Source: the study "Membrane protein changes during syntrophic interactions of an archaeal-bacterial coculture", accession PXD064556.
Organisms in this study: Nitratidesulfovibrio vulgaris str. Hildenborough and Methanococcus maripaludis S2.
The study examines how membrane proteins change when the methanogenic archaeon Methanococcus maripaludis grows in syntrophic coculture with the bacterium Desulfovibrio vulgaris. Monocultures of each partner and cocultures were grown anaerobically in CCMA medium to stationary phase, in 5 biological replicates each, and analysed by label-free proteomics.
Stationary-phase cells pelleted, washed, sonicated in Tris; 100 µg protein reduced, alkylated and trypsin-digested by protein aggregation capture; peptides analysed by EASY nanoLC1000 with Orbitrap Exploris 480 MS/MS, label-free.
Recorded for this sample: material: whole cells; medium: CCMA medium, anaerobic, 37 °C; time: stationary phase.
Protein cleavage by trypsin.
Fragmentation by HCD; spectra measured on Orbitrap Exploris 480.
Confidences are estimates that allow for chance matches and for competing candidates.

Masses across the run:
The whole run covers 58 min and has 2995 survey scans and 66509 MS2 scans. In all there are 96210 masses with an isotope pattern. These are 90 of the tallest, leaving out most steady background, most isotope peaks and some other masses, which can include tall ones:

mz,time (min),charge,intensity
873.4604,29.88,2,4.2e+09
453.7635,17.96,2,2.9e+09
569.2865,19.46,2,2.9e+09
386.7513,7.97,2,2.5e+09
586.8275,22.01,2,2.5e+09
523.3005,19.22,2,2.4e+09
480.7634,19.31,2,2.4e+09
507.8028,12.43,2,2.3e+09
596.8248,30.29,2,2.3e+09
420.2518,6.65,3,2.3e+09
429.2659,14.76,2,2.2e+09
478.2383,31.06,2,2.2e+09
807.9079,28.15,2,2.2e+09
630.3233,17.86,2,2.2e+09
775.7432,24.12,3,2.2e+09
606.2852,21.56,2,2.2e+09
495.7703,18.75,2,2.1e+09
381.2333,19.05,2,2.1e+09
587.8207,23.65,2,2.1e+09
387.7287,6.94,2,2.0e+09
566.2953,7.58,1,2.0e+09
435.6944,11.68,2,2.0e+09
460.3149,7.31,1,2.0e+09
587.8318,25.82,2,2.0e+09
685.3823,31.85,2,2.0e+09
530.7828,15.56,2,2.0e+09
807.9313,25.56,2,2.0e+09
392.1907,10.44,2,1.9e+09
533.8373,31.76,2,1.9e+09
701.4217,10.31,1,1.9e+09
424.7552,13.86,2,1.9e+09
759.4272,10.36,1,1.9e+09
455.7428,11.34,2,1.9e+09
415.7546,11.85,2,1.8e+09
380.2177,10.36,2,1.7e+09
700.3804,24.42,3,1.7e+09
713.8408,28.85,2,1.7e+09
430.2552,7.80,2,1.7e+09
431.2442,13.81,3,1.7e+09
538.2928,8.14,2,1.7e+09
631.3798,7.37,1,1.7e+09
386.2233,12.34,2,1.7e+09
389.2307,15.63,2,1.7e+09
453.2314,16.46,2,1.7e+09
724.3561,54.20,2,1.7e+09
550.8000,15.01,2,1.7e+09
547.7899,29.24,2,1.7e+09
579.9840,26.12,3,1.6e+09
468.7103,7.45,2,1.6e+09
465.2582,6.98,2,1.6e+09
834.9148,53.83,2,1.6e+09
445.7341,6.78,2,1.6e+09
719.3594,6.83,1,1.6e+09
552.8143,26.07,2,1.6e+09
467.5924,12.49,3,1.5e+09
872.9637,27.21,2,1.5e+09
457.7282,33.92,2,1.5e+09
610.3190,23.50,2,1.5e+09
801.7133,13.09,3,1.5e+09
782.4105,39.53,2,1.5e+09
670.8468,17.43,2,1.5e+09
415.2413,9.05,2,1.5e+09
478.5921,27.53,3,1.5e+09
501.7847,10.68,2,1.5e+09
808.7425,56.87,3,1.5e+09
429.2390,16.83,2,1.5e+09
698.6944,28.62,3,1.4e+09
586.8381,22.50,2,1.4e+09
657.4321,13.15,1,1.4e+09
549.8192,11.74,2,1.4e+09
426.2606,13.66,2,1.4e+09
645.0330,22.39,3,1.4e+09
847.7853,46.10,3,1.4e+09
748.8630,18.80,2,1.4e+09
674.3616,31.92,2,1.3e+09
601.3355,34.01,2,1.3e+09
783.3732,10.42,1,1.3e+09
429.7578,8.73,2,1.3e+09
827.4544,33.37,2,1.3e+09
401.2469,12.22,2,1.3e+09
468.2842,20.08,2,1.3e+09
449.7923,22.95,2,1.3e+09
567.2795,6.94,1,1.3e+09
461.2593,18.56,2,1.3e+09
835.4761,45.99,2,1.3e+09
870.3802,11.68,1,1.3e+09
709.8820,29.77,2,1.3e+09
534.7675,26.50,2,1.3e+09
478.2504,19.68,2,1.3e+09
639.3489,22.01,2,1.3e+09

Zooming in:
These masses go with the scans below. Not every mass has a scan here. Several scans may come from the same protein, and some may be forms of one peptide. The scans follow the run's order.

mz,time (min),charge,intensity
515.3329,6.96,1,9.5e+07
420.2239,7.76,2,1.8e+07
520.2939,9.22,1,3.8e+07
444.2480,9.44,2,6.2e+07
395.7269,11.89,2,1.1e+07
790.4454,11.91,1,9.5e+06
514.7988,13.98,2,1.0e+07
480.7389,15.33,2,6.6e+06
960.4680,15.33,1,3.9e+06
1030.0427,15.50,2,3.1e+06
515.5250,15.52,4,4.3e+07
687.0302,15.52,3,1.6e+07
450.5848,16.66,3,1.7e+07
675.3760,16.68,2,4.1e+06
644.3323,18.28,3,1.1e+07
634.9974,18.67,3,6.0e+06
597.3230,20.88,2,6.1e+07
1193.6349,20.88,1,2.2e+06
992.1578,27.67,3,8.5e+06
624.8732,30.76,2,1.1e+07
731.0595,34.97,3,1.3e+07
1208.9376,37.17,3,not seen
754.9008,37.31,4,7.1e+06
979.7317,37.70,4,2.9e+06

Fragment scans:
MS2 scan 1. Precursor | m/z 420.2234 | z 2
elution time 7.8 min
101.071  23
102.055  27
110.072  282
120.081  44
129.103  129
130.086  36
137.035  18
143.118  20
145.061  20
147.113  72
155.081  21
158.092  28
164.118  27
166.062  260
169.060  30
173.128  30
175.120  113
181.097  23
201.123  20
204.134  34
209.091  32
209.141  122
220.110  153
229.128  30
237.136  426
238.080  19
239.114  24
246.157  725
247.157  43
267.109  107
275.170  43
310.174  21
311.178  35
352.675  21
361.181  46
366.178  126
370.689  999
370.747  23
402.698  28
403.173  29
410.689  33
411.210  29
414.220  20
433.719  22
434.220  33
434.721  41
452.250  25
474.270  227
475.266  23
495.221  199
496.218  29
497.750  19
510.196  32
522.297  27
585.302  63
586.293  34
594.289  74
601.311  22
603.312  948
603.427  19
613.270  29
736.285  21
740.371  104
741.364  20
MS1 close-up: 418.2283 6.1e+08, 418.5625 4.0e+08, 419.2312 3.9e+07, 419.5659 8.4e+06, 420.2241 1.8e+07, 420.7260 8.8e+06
Possible identities:
  VHELDAR 0.99
Source protein: Acetylornithine deacetylase/succinyl-diaminopimelate desuccinylase family protein (DVU_1827, Q72B12, Nitratidesulfovibrio vulgaris)
Interpreted peaks: y_1 +R 175.120, y_2 +A 246.157, y_3 +D 361.181, y_4 +L 474.270, y_5 +E 603.312, y_6 +H 740.371, y_6 2+ 370.689, b_2 +VH 237.136, b_3 +E 366.178, b_5 +LD 594.289, y_1-NH3 158.092, y_2-NH3 229.128, y_5-H2O 585.302, a_2 209.141, internal-HE-CO 239.114, internal-HE 267.109, internal-HELD 495.221, imm(E) 102.055, imm(H) 110.072

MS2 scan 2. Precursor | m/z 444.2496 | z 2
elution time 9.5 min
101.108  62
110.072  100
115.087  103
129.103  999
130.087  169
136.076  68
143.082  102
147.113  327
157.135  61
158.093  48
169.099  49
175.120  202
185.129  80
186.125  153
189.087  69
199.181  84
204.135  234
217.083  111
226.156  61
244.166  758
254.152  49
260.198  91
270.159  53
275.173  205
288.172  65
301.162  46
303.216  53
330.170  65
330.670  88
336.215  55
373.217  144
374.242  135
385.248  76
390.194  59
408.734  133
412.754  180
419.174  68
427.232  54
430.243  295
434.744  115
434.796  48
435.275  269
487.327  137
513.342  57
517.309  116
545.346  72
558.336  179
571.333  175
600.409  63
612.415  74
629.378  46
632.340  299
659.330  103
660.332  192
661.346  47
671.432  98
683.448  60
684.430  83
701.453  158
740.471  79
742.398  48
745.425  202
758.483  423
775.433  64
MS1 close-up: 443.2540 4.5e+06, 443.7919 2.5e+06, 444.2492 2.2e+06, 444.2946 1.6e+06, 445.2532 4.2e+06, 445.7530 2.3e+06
Possible identities:
  AALDDVKR 0.85
Source protein: DnaJ domain protein (DVU_1003, Q72DC6, Nitratidesulfovibrio vulgaris)
Interpreted peaks: y_1 +R 175.120, y_2 +K 303.216, y_4 +DV 517.309, y_5 +D 632.340, y_6 +L 745.425, y_6 2+ 373.217, y_7 2+ +A 408.734, b_2 +AA 143.082, y_1-NH3 158.093, a_2 115.087, imm(K) 101.108
Looks chimeric with: KGTIIVAGK, 2+, precursor 443.79. Ions: y_1 147.113, b_2 186.125, y_2 204.135, y_3 275.173, y_4 374.242, y_5 487.327, b_5 513.342, y_6 600.409, b_6 612.415, b_7 683.448, b_8 740.471, y_8 758.483

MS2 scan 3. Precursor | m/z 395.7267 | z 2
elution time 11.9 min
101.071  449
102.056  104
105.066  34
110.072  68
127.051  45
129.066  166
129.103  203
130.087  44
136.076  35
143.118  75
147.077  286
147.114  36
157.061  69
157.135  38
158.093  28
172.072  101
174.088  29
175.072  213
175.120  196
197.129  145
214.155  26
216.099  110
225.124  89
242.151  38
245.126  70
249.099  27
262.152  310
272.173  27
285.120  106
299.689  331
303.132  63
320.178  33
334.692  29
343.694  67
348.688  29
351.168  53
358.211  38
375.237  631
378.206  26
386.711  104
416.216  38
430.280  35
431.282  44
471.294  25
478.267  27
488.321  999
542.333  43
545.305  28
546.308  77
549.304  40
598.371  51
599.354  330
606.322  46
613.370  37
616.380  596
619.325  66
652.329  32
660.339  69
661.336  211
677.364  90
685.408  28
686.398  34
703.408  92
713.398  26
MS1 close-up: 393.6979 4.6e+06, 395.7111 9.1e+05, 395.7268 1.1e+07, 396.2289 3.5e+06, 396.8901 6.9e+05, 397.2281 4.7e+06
Possible identities:
  SSQLLSR 0.99
Source protein: Acetylornithine deacetylase/succinyl-diaminopimelate desuccinylase family protein (DVU_1827, Q72B12, Nitratidesulfovibrio vulgaris)
Interpreted peaks: y_1 +R 175.120, y_2 +S 262.152, y_3 +L 375.237, y_4 +L 488.321, y_5 +Q 616.380, y_6 +S 703.408, b_2 +SS 175.072, b_3 +Q 303.132, b_4 +L 416.216, y_1-NH3 158.093, y_2-NH3 245.126, y_3-NH3 358.211, y_4-NH3 471.294, y_5-H2O 598.371, y_5-NH3 599.354, y_5-H2O 2+ 299.689, y_6-H2O 685.408, y_6-NH3 2+ 343.694, b_2-H2O 157.061, b_3-H2O 285.120, a_2 147.077, internal-QL-CO 214.155, internal-SQ 216.099, internal-QL 242.151, imm(Q) 101.071

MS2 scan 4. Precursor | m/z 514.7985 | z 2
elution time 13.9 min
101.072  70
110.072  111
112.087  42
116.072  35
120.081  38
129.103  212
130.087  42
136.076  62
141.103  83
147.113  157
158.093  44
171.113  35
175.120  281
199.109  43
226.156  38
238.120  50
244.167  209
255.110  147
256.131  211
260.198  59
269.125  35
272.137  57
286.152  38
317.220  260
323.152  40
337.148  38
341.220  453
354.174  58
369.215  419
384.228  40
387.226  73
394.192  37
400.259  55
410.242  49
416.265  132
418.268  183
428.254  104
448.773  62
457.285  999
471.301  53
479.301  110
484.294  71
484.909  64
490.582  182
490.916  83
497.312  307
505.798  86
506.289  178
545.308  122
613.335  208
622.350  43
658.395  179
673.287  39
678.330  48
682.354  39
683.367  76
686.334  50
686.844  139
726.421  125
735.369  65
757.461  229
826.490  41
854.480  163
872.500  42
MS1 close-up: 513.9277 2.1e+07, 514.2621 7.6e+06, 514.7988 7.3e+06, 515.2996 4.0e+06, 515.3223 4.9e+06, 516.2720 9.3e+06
Possible identities:
  DRVIELQR 0.99
Source protein: Acetylornithine deacetylase/succinyl-diaminopimelate desuccinylase family protein (DVU_1827, Q72B12, Nitratidesulfovibrio vulgaris)
Interpreted peaks: y_1 +R 175.120, y_3 +LQ 416.265, y_4 +E 545.308, y_5 +I 658.395, y_6 +V 757.461, y_7 2+ +R 457.285, b_2 +DR 272.137, b_4 +VI 484.294, b_5 +E 613.335, b_6 +L 726.421, b_7 +Q 854.480, y_1-NH3 158.093, y_2-NH3 286.152, y_7-NH3 2+ 448.773, b_2-NH3 255.110, a_7 826.490, precursor-H2O 2+ 505.798, precursor-NH3 2+ 506.289, imm(Q) 101.072, imm(R-NH3) 112.087

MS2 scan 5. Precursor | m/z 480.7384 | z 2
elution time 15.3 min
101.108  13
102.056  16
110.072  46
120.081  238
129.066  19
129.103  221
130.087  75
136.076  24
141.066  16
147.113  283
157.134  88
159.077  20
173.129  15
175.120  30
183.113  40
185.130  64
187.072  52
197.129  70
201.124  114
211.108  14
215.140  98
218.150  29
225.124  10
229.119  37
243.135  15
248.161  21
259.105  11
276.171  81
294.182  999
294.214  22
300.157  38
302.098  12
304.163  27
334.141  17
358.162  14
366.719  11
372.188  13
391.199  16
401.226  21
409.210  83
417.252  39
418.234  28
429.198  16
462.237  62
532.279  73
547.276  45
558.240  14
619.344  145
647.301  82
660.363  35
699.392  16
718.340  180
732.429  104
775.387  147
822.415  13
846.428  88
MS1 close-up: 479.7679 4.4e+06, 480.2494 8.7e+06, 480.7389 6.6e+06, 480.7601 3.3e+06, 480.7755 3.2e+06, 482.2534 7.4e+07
Possible identities:
  EIADDIER 0.90
Source protein: Acetylornithine deacetylase/succinyl-diaminopimelate desuccinylase family protein (DVU_1827, Q72B12, Nitratidesulfovibrio vulgaris)
Interpreted peaks: y_1 +R 175.120, y_2 +E 304.163, y_3 +I 417.252, y_4 +D 532.279, y_5 +D 647.301, y_6 +A 718.340, b_2 +EI 243.135, b_4 +AD 429.198, b_2-H2O 225.124, a_1 102.056, a_2 215.140
Looks chimeric with: LADIEAEAK, 2+, precursor 480.26. Ions: y_1 147.113, b_2 185.130, y_2 218.150, b_3 300.157, y_4 418.234, y_5 547.276, y_6 660.363, y_7 775.387, y_8 846.428

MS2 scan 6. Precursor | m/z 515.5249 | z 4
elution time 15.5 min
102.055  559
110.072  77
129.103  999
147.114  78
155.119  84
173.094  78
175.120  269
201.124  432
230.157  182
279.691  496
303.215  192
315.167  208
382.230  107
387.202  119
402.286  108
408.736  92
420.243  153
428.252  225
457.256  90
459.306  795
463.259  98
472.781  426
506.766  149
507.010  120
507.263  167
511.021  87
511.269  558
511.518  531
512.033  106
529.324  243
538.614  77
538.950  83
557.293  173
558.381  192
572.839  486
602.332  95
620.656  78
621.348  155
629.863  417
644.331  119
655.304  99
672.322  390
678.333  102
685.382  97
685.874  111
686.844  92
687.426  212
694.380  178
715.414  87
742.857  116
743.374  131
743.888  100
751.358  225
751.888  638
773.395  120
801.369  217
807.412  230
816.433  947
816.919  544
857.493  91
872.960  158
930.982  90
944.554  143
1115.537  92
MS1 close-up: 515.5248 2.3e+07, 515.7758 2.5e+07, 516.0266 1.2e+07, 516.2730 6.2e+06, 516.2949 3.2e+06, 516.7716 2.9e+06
Possible identities:
  KADIEDENSLKEEVGVKR 0.99
Source protein: Conserved hypothetical archaeal protein (MMP0177, Q6M0U1, Methanococcus maripaludis)
Interpreted peaks: y_1 +R 175.120, y_2 +K 303.215, y_3 +V 402.286, y_4 +G 459.306, y_4 2+ 230.157, y_5 +V 558.381, y_5 2+ 279.691, y_6 +E 687.426, y_7 2+ +E 408.736, y_8 +K 944.554, y_8 2+ 472.781, y_9 2+ +L 529.324, y_10 2+ +S 572.839, y_10 3+ 382.230, y_11 2+ +N 629.863, y_11 3+ 420.243, y_12 2+ +E 694.380, y_12 3+ 463.259, y_15 2+ +IED 872.960, y_16 3+ +D 620.656, y_17 3+ +A 644.331, b_3 +KAD 315.167, b_4 +I 428.252, b_5 +E 557.293, b_6 +D 672.322, b_7 +E 801.369, b_10 +NSL 1115.537, b_12 2+ +KE 686.844, b_13 2+ +E 751.358, y_11-NH3 2+ 621.348, y_12-H2O 2+ 685.382, y_12-NH3 2+ 685.874, y_14-H2O 2+ 807.412, b_6-NH3 655.304, precursor-H2O 4+ 511.021, precursor-NH3 4+ 511.269, internal-SL 201.124, imm(E) 102.055, precursor-NH3 4+ isotope 511.518

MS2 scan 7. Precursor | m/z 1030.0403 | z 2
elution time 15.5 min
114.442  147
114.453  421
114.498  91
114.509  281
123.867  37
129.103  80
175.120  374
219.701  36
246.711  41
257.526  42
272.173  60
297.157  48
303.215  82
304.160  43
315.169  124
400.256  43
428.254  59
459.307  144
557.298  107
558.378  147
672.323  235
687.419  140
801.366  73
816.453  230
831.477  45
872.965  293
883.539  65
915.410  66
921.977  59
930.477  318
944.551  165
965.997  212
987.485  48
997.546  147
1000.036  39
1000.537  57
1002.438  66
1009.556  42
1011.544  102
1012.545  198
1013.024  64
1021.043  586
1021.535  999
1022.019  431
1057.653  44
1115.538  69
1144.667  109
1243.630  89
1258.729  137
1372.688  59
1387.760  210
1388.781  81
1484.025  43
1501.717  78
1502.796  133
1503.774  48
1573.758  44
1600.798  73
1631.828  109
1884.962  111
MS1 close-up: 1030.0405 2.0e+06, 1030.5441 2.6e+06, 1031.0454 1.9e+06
Same neutral mass as scan 6, in a different charge state and at about the same time. Shared peaks include that scan's b_10, y_1, y_2, y_4, y_5, y_6, y_8 and y_15 2+.
Possible identities:
  KADIEDENSLKEEVGVKR 0.99
Source protein: Conserved hypothetical archaeal protein (MMP0177, Q6M0U1, Methanococcus maripaludis)
Interpreted peaks: y_1 +R 175.120, y_2 +K 303.215, y_4 +GV 459.307, y_5 +V 558.378, y_6 +E 687.419, y_7 +E 816.453, y_8 +K 944.551, y_9 +L 1057.653, y_10 +S 1144.667, y_11 +N 1258.729, y_12 +E 1387.760, y_13 +D 1502.796, y_14 +E 1631.828, y_15 2+ +I 872.965, y_16 2+ +D 930.477, y_17 2+ +A 965.997, b_3 +KAD 315.169, b_4 +I 428.254, b_5 +E 557.298, b_6 +D 672.323, b_7 +E 801.366, b_8 +N 915.410, b_9 +S 1002.438, b_10 +L 1115.538, b_11 +K 1243.630, b_12 +E 1372.688, b_13 +E 1501.717, b_14 +V 1600.798, b_17 +GVK 1884.962, y_16-NH3 2+ 921.977, b_3-H2O 297.157, a_4 400.256, precursor-H2O 2+ 1021.043, precursor-NH3 2+ 1021.535

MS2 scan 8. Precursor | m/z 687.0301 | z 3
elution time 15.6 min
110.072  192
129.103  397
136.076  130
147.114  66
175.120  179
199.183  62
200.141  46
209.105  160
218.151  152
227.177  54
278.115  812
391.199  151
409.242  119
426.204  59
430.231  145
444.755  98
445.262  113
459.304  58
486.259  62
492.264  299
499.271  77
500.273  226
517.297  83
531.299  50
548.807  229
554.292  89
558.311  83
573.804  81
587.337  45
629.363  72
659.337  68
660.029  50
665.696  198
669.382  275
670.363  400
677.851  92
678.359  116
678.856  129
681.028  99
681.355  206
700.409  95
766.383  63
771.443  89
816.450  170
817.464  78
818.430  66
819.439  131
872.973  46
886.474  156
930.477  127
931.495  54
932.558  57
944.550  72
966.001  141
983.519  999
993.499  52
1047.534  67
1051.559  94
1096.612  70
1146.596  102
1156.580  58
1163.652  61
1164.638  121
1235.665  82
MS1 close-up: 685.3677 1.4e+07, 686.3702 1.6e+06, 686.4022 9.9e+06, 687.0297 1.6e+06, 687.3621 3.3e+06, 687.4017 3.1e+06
Same neutral mass as scan 6, in a different charge state and at about the same time. Recurring here: that scan's y_1, y_4, y_8 and y_15 2+.
Possible identities:
  KADIEDENSLKEEVGVKR 0.90
Source protein: Conserved hypothetical archaeal protein (MMP0177, Q6M0U1, Methanococcus maripaludis)
Interpreted peaks: y_1 +R 175.120, y_4 +GVK 459.304, y_7 +EEV 816.450, y_8 +K 944.550, y_15 2+ 872.973, y_16 2+ +D 930.477, y_17 2+ +A 966.001, b_2 +KA 200.141, precursor-H2O 3+ 681.028, precursor-NH3 3+ 681.355

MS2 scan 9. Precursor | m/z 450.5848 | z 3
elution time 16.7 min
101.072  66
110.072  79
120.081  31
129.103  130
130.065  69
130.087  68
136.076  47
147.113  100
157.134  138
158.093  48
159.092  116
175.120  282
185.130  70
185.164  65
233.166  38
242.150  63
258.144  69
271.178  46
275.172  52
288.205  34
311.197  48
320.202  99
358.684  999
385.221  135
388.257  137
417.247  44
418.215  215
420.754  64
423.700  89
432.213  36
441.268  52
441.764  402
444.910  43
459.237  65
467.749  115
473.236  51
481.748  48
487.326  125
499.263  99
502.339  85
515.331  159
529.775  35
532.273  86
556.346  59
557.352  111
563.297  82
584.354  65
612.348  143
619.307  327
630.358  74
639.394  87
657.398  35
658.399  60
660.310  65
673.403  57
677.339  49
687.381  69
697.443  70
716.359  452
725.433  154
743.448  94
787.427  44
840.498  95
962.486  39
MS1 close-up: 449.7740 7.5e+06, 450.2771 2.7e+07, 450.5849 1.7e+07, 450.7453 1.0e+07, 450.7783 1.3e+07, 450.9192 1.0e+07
Possible identities:
  RKYDNWVLQK 0.99
Source protein: Conserved hypothetical archaeal protein (MMP0177, Q6M0U1, Methanococcus maripaludis)
Interpreted peaks: y_1 +K 147.113, y_2 +Q 275.172, y_3 +L 388.257, y_4 +V 487.326, y_5 +W 673.403, b_4 563.297, b_5 +N 677.339, b_6 2+ +W 432.213, b_7 +V 962.486, b_7 2+ 481.748, y_1-H2O 129.103, y_1-NH3 130.087, y_2-NH3 258.144, b_5-NH3 660.310, b_6-NH3 2+ 423.700, b_7-NH3 2+ 473.236, b_8-NH3 2+ 529.775, precursor-NH3 3+ 444.910, imm(Q) 101.072, imm(Y) 136.076, imm(W) 159.092
Looks chimeric with: LAPSDLER, 2+, precursor 450.75. Ions: y_1 175.120, b_2 185.130, y_3 417.247, y_4 532.273, y_5 619.307, y_6 716.359

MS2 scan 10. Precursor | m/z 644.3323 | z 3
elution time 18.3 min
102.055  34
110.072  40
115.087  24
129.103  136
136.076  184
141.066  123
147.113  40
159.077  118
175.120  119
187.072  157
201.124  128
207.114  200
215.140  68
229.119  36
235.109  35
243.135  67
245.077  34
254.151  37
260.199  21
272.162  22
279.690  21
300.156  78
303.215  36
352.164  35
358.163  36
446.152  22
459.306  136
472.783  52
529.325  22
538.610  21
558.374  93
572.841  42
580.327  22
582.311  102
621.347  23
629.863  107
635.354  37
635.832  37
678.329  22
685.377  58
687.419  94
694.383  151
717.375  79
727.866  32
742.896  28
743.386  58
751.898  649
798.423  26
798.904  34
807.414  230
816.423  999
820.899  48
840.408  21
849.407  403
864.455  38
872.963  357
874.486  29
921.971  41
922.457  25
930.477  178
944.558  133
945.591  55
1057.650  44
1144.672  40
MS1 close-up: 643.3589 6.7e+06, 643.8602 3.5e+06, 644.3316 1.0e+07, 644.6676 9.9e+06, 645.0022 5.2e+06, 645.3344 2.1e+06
Against scan 7, this peptide measures about 128.09 Da lighter. The peaks in common include scan 7's y_4, y_5, y_6, y_8, y_9, y_10, y_15 2+ and y_16 2+. Shifted by that mass: scan 7's b_3 to 187.072 (b_2 here), b_4 to 300.156 (b_3 here).
Possible identities:
  ADIEDENSLKEEVGVKR 0.99
Source protein: Conserved hypothetical archaeal protein (MMP0177, Q6M0U1, Methanococcus maripaludis)
Interpreted peaks: y_1 +R 175.120, y_2 +K 303.215, y_4 +GV 459.306, y_5 +V 558.374, y_5 2+ 279.690, y_6 +E 687.419, y_8 +KE 944.558, y_8 2+ 472.783, y_9 +L 1057.650, y_9 2+ 529.325, y_10 +S 1144.672, y_10 2+ 572.841, y_11 2+ +N 629.863, y_12 2+ +E 694.383, y_13 2+ +D 751.898, y_14 2+ +E 816.423, y_15 2+ +I 872.963, y_15 3+ 582.311, y_16 2+ +D 930.477, b_2 +AD 187.072, b_3 +I 300.156, y_11-NH3 2+ 621.347, y_12-H2O 2+ 685.377, y_13-H2O 2+ 742.896, y_13-NH3 2+ 743.386, y_14-H2O 2+ 807.414, y_15-NH3 2+ 864.455, y_16-NH3 2+ 921.971, a_2 159.077, a_3 272.162, internal-SL 201.124, internal-IE-CO 215.140, internal-DI 229.119, internal-IE 243.135, internal-ED 245.077, internal-DIE 358.163, internal-DENS 446.152, imm(E) 102.055

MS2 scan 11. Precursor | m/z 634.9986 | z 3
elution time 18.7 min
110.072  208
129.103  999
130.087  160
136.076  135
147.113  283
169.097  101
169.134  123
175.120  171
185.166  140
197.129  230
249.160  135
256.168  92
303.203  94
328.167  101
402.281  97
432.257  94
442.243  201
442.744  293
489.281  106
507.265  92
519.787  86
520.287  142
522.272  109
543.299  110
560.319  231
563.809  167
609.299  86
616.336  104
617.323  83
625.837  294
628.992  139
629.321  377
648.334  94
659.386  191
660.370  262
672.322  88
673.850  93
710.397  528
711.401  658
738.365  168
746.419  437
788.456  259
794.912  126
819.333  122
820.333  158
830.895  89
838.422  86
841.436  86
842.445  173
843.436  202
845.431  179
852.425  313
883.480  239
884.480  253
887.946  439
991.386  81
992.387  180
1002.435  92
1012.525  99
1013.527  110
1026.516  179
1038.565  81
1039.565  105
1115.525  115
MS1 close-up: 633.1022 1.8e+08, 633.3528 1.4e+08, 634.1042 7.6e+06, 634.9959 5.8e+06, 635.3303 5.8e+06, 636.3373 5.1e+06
Relative to scan 7, the neutral mass is about 156.09 Da lighter. The peaks in common include scan 7's b_6, b_9 and b_10. Shifted by that mass, divided by the ion's charge: that scan's y_8 to 788.456 (y_7 here), y_15 2+ to 794.912 (y_14 2+ here), y_16 2+ to 852.425 (y_15 2+ here), y_17 2+ to 887.946 (y_16 2+ here).
Possible identities:
  KADIEDENSLKEEVGVK 0.99
Source protein: Conserved hypothetical archaeal protein (MMP0177, Q6M0U1, Methanococcus maripaludis)
Interpreted peaks: y_1 +K 147.113, y_3 +GV 303.203, y_7 788.456, y_11 2+ 616.336, y_12 2+ +D 673.850, y_13 2+ +E 738.365, y_14 2+ +I 794.912, y_15 2+ +D 852.425, y_16 2+ +A 887.946, b_6 672.322, b_9 +ENS 1002.435, b_10 +L 1115.525, y_1-H2O 129.103, y_1-NH3 130.087, y_10-NH3 2+ 543.299, precursor-H2O 3+ 628.992, precursor-NH3 3+ 629.321, internal-VGV 256.168

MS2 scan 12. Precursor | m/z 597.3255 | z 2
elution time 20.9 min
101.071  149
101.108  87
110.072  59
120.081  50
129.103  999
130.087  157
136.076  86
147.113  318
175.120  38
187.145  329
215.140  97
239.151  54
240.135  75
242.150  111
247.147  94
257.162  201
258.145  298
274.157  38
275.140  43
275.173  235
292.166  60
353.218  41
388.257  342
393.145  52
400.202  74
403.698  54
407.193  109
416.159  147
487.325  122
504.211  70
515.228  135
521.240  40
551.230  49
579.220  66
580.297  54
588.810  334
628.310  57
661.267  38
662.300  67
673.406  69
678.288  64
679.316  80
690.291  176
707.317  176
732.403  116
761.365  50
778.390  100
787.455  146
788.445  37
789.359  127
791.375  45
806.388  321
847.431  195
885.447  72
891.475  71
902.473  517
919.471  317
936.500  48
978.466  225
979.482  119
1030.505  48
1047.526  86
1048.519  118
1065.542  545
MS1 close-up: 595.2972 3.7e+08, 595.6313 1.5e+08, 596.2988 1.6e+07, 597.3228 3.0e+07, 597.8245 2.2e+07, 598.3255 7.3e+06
Against scan 9, this peptide measures about 156.10 Da lighter. Recurring here: scan 9's y_1, y_2, y_3, y_4 and y_5. Moved by the same mass, divided by the ion's charge: that scan's b_4 to 407.193 (b_3 here), b_5 to 521.240 (b_4 here), b_7 to 806.388 (b_6 here), b_7 2+ to 403.698 (b_6 2+ here).
Possible identities:
  KYDNWVLQK 0.99
Source protein: Conserved hypothetical archaeal protein (MMP0177, Q6M0U1, Methanococcus maripaludis)
Interpreted peaks: y_1 +K 147.113, y_2 +Q 275.173, y_3 +L 388.257, y_4 +V 487.325, y_5 +W 673.406, y_6 +N 787.455, y_7 +D 902.473, y_8 +Y 1065.542, b_2 +KY 292.166, b_3 +D 407.193, b_4 +N 521.240, b_5 +W 707.317, b_6 +V 806.388, b_6 2+ 403.698, b_7 +L 919.471, b_8 +Q 1047.526, y_1-H2O 129.103, y_1-NH3 130.087, y_2-H2O 257.162, y_2-NH3 258.145, y_7-NH3 885.447, y_8-NH3 1048.519, b_2-H2O 274.157, b_2-NH3 275.140, b_4-NH3 504.211, b_5-NH3 690.291, b_6-NH3 789.359, b_8-NH3 1030.505, a_1 101.108, a_6 778.390, a_7 891.475, precursor-NH3 2+ 588.810, internal-LQ 242.150, internal-YDN 393.145, internal-NWV 400.202, internal-DNW 416.159, internal-DNWV 515.228, internal-YDNW 579.220, imm(Q) 101.071, imm(Y) 136.076

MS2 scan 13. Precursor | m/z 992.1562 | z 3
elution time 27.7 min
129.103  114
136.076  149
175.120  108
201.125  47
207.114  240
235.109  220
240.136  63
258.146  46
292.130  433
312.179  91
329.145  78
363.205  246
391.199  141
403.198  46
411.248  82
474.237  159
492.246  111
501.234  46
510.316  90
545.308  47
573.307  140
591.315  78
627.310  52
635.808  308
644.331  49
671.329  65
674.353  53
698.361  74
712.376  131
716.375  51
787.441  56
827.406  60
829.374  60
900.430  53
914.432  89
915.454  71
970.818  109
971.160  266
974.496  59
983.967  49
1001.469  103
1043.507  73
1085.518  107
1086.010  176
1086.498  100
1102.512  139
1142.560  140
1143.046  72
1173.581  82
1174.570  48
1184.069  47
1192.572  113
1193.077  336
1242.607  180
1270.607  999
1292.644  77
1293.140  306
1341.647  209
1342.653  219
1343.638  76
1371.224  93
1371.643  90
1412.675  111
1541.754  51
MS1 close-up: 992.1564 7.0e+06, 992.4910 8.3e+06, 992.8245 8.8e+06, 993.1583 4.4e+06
Possible identities:
  AYGVTVTLSDVQAEQAAPATSSDSDVVHR 0.99
Source protein: Acetylornithine deacetylase/succinyl-diaminopimelate desuccinylase family protein (DVU_1827, Q72B12, Nitratidesulfovibrio vulgaris)
Interpreted peaks: y_1 +R 175.120, y_2 +H 312.179, y_3 +V 411.248, y_4 +V 510.316, y_6 +SD 712.376, y_7 +D 827.406, y_8 +S 914.432, y_9 +S 1001.469, y_9 2+ 501.234, y_10 +T 1102.512, y_12 +PA 1270.607, y_12 2+ 635.808, y_13 +A 1341.647, y_13 2+ 671.329, y_14 +A 1412.675, y_21 2+ 1085.518, y_23 2+ +TL 1192.572, y_25 2+ +TV 1292.644, b_2 +AY 235.109, b_3 +G 292.130, b_4 +V 391.199, b_5 +T 492.246, b_6 +V 591.315, y_23-NH3 2+ 1184.069, b_5-H2O 474.237, b_6-H2O 573.307, b_7-H2O 674.353, b_8-H2O 787.441, a_2 207.114, a_4 363.205, internal-VT 201.125, internal-AAP 240.136, internal-GVT 258.146, internal-QAE 329.145, imm(Y) 136.076, y_13 isotope 1342.653

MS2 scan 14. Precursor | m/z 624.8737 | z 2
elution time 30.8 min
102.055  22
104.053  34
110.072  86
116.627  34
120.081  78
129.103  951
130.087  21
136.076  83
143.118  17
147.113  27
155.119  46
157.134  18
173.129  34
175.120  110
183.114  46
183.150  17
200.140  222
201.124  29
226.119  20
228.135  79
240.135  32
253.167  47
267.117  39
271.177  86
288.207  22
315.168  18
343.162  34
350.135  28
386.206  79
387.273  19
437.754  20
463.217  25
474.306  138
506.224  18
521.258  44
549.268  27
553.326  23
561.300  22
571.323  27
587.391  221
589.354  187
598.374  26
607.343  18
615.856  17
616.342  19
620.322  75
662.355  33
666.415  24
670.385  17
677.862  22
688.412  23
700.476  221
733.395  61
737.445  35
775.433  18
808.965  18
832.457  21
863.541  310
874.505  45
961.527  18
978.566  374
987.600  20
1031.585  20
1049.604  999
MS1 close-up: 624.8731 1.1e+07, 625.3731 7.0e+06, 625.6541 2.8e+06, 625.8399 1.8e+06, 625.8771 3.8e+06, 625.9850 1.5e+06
Possible identities:
  AKADYLLSVLR 0.99
Source protein: Acetylornithine deacetylase/succinyl-diaminopimelate desuccinylase family protein (DVU_1827, Q72B12, Nitratidesulfovibrio vulgaris)
Interpreted peaks: y_1 +R 175.120, y_2 +L 288.207, y_3 +V 387.273, y_4 +S 474.306, y_5 +L 587.391, y_6 +L 700.476, y_7 +Y 863.541, y_8 +D 978.566, y_9 +A 1049.604, y_10 2+ +K 589.354, b_2 +AK 200.140, b_3 +A 271.177, b_4 +D 386.206, b_5 +Y 549.268, b_6 +L 662.355, b_7 +L 775.433, y_9-H2O 1031.585, b_2-NH3 183.114, b_3-H2O 253.167, internal-LS-CO 173.129, internal-LS 201.124, internal-KAD 315.168, internal-ADY 350.135, imm(Y) 136.076

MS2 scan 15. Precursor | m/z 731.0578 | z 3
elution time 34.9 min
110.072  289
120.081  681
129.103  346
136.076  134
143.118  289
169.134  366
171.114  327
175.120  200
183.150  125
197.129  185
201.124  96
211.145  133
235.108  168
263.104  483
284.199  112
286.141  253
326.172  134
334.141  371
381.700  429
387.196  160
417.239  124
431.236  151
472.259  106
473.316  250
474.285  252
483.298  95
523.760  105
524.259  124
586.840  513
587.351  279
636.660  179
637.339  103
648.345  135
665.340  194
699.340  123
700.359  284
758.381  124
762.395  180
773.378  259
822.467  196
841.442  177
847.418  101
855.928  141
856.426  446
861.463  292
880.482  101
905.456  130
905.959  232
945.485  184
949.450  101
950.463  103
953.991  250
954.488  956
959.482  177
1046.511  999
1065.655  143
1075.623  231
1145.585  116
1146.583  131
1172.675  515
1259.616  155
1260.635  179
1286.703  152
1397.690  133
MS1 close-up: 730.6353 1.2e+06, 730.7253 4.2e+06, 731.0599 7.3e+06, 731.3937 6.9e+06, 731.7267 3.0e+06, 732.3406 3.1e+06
Possible identities:
  FDAVDPLFNPPASTFVPTKK 0.90
Source protein: Acetylornithine deacetylase/succinyl-diaminopimelate desuccinylase family protein (DVU_1827, Q72B12, Nitratidesulfovibrio vulgaris)
Interpreted peaks: y_4 473.316, y_10 1075.623, y_11 +P 1172.675, y_11 2+ 586.840, y_12 +N 1286.703, y_15 2+ +PLF 822.467, b_2 +FD 263.104, b_3 +A 334.141, b_7 758.381, b_8 +F 905.456, y_1-H2O 129.103, a_2 235.108, internal-DAV 286.141, internal-DPL 326.172, internal-PLFN 472.259, imm(F) 120.081

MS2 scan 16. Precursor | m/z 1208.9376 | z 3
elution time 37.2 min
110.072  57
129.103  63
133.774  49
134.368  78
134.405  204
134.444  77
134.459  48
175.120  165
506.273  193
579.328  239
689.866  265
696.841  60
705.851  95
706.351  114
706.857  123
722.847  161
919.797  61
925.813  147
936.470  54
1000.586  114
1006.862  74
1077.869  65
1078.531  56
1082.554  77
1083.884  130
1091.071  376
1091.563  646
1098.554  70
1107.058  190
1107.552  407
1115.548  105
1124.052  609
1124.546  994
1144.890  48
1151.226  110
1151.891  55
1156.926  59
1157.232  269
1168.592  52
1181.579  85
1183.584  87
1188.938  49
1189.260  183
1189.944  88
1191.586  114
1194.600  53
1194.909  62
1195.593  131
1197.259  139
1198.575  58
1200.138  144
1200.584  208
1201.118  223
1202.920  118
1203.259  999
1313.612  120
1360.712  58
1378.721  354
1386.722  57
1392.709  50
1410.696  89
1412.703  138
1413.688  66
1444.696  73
Possible identities: unidentified

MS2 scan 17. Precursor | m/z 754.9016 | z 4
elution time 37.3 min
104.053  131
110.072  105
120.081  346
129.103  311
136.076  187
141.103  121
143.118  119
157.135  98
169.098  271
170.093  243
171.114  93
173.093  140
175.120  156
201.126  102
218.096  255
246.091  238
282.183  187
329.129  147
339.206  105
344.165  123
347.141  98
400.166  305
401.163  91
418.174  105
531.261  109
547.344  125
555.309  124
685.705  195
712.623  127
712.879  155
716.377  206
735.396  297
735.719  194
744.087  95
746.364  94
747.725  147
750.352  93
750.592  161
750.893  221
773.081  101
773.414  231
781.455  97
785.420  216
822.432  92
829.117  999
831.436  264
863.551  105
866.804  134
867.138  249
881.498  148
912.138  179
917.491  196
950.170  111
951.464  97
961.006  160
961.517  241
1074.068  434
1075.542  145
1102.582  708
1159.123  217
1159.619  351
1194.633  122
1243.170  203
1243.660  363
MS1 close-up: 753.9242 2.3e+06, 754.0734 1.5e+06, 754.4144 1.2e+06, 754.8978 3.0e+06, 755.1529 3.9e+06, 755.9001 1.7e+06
Possible identities:
  NMTALPALGPESGGEGERAKADYLLSVLR picked at isotope +1 0.90
Source protein: Acetylornithine deacetylase/succinyl-diaminopimelate desuccinylase family protein (DVU_1827, Q72B12, Nitratidesulfovibrio vulgaris)
Interpreted peaks: y_1 +R 175.120, y_7 863.551, y_17 2+ 917.491, y_18 2+ +S 961.006, y_20 2+ +PE 1074.068, y_20 3+ 716.377, y_21 2+ +G 1102.582, y_21 3+ 735.396, y_22 2+ +L 1159.123, y_22 3+ 773.081, y_23 2+ +A 1194.633, y_24 2+ +P 1243.170, y_24 3+ 829.117, y_25 3+ +L 866.804, b_2 +NM 246.091, b_3 +T 347.141, b_4 +A 418.174, b_5 +L 531.261, b_3-H2O 329.129, b_4-H2O 400.166, a_2 218.096, internal-PA-CO 141.103, internal-LG-CO 143.118, internal-PA 169.098, internal-LG 171.114, internal-TA 173.093, internal-LS 201.126, internal-ALP 282.183, internal-PALG 339.206, imm(M) 104.053, imm(Y) 136.076, y_22 3+ isotope 773.414, y_25 3+ isotope 867.138, y_22 2+ isotope 1159.619

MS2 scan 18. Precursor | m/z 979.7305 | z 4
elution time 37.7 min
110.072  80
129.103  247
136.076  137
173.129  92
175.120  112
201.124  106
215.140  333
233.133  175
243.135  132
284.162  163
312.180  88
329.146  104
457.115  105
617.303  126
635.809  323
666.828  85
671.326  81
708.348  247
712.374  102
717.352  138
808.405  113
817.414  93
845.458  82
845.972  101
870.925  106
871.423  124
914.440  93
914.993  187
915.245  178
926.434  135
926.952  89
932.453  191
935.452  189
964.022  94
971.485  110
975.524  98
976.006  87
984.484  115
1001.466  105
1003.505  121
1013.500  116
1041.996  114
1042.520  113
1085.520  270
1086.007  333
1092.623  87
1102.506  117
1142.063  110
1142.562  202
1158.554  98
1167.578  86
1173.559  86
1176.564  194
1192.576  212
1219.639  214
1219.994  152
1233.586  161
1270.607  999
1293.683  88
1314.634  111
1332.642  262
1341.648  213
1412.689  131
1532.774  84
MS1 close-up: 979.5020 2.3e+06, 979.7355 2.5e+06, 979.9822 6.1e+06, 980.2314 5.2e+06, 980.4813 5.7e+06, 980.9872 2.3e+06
Compared with scan 13, this peptide measures about 941.45 Da heavier. Recurring here: scan 13's y_10, y_12, y_12 2+, y_13, y_13 2+, y_14, y_21 2+ and y_23 2+. Shifted by that mass: scan 13's b_2 to 1176.564 (b_10 here), b_3 to 1233.586 (b_11 here), b_4 to 1332.642 (b_12 here), b_6 to 1532.774 (b_14 here).
Possible identities:
  EIADDIERAYGVTVTLSDVQAEQAAPATSSDSDVVHR 0.99
Source protein: Acetylornithine deacetylase/succinyl-diaminopimelate desuccinylase family protein (DVU_1827, Q72B12, Nitratidesulfovibrio vulgaris)
Interpreted peaks: y_1 +R 175.120, y_2 +H 312.180, y_6 712.374, y_8 +SD 914.440, y_9 +S 1001.466, y_10 +T 1102.506, y_11 +A 1173.559, y_12 +P 1270.607, y_12 2+ 635.809, y_13 +A 1341.648, y_13 2+ 671.326, y_14 +A 1412.689, y_17 2+ +AEQ 870.925, y_19 2+ +VQ 984.484, y_20 2+ +D 1041.996, y_21 2+ +S 1085.520, y_22 2+ +L 1142.063, y_23 2+ +T 1192.576, b_2 +EI 243.135, b_9 1013.500, b_10 +Y 1176.564, b_11 +G 1233.586, b_11 2+ 617.303, b_12 +V 1332.642, b_12 2+ 666.828, b_13 2+ +T 717.352, b_14 +V 1532.774, b_15 2+ +T 817.414, y_18-NH3 2+ 926.434, b_10-H2O 1158.554, b_12-H2O 1314.634, b_13-H2O 2+ 708.348, b_15-H2O 2+ 808.405, a_2 215.140, internal-VT-CO 173.129, internal-VT 201.124, internal-QAE 329.146, imm(H) 110.072, imm(Y) 136.076, y_17 2+ isotope 871.423, y_22 2+ isotope 1142.562

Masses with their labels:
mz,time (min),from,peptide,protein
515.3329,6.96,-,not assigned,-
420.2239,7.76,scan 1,VHELDAR,Acetylornithine deacetylase/succinyl-diaminopimelate desuccinylase family protein (Q72B12)
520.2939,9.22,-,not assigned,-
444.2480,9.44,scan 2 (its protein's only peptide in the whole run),AALDDVKR,DnaJ domain protein (Q72DC6) (rests on one peptide)
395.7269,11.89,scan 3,SSQLLSR,Acetylornithine deacetylase/succinyl-diaminopimelate desuccinylase family protein (Q72B12)
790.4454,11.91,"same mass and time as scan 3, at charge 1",SSQLLSR,Acetylornithine deacetylase/succinyl-diaminopimelate desuccinylase family protein (Q72B12)
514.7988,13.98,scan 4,DRVIELQR,Acetylornithine deacetylase/succinyl-diaminopimelate desuccinylase family protein (Q72B12)
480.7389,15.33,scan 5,EIADDIER,Acetylornithine deacetylase/succinyl-diaminopimelate desuccinylase family protein (Q72B12)
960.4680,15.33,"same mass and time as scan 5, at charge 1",EIADDIER,Acetylornithine deacetylase/succinyl-diaminopimelate desuccinylase family protein (Q72B12)
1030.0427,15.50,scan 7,KADIEDENSLKEEVGVKR,Conserved hypothetical archaeal protein (Q6M0U1)
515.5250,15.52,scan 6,KADIEDENSLKEEVGVKR,Conserved hypothetical archaeal protein (Q6M0U1)
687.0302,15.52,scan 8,KADIEDENSLKEEVGVKR,Conserved hypothetical archaeal protein (Q6M0U1)
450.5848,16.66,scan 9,RKYDNWVLQK,Conserved hypothetical archaeal protein (Q6M0U1)
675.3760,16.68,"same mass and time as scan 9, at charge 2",RKYDNWVLQK,Conserved hypothetical archaeal protein (Q6M0U1)
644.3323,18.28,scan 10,ADIEDENSLKEEVGVKR,Conserved hypothetical archaeal protein (Q6M0U1)
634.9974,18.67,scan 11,KADIEDENSLKEEVGVK,Conserved hypothetical archaeal protein (Q6M0U1)
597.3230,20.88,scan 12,KYDNWVLQK,Conserved hypothetical archaeal protein (Q6M0U1)
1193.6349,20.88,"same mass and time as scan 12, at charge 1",KYDNWVLQK,Conserved hypothetical archaeal protein (Q6M0U1)
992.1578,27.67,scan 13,AYGVTVTLSDVQAEQAAPATSSDSDVVHR,Acetylornithine deacetylase/succinyl-diaminopimelate desuccinylase family protein (Q72B12)
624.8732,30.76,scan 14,AKADYLLSVLR,Acetylornithine deacetylase/succinyl-diaminopimelate desuccinylase family protein (Q72B12)
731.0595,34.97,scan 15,FDAVDPLFNPPASTFVPTKK,Acetylornithine deacetylase/succinyl-diaminopimelate desuccinylase family protein (Q72B12)
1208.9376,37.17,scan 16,not assigned,-
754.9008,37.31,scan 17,NMTALPALGPESGGEGERAKADYLLSVLR picked at isotope +1,Acetylornithine deacetylase/succinyl-diaminopimelate desuccinylase family protein (Q72B12)
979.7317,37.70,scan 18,EIADDIERAYGVTVTLSDVQAEQAAPATSSDSDVVHR,Acetylornithine deacetylase/succinyl-diaminopimelate desuccinylase family protein (Q72B12)

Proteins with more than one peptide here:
- Scans 1, 3, 4, 5, 13, 14, 15, 17 and 18: 9 peptides of Acetylornithine deacetylase/succinyl-diaminopimelate desuccinylase family protein (DVU_1827, Q72B12, Nitratidesulfovibrio vulgaris). These scans cover residues 2-8, 14-50, 238-264 and 301-337 of its 407 residues.
- Scans 6, 7, 8, 9, 10, 11 and 12: 5 peptides of Conserved hypothetical archaeal protein (MMP0177, Q6M0U1, Methanococcus maripaludis). These scans cover residues 47-73 of its 119 residues.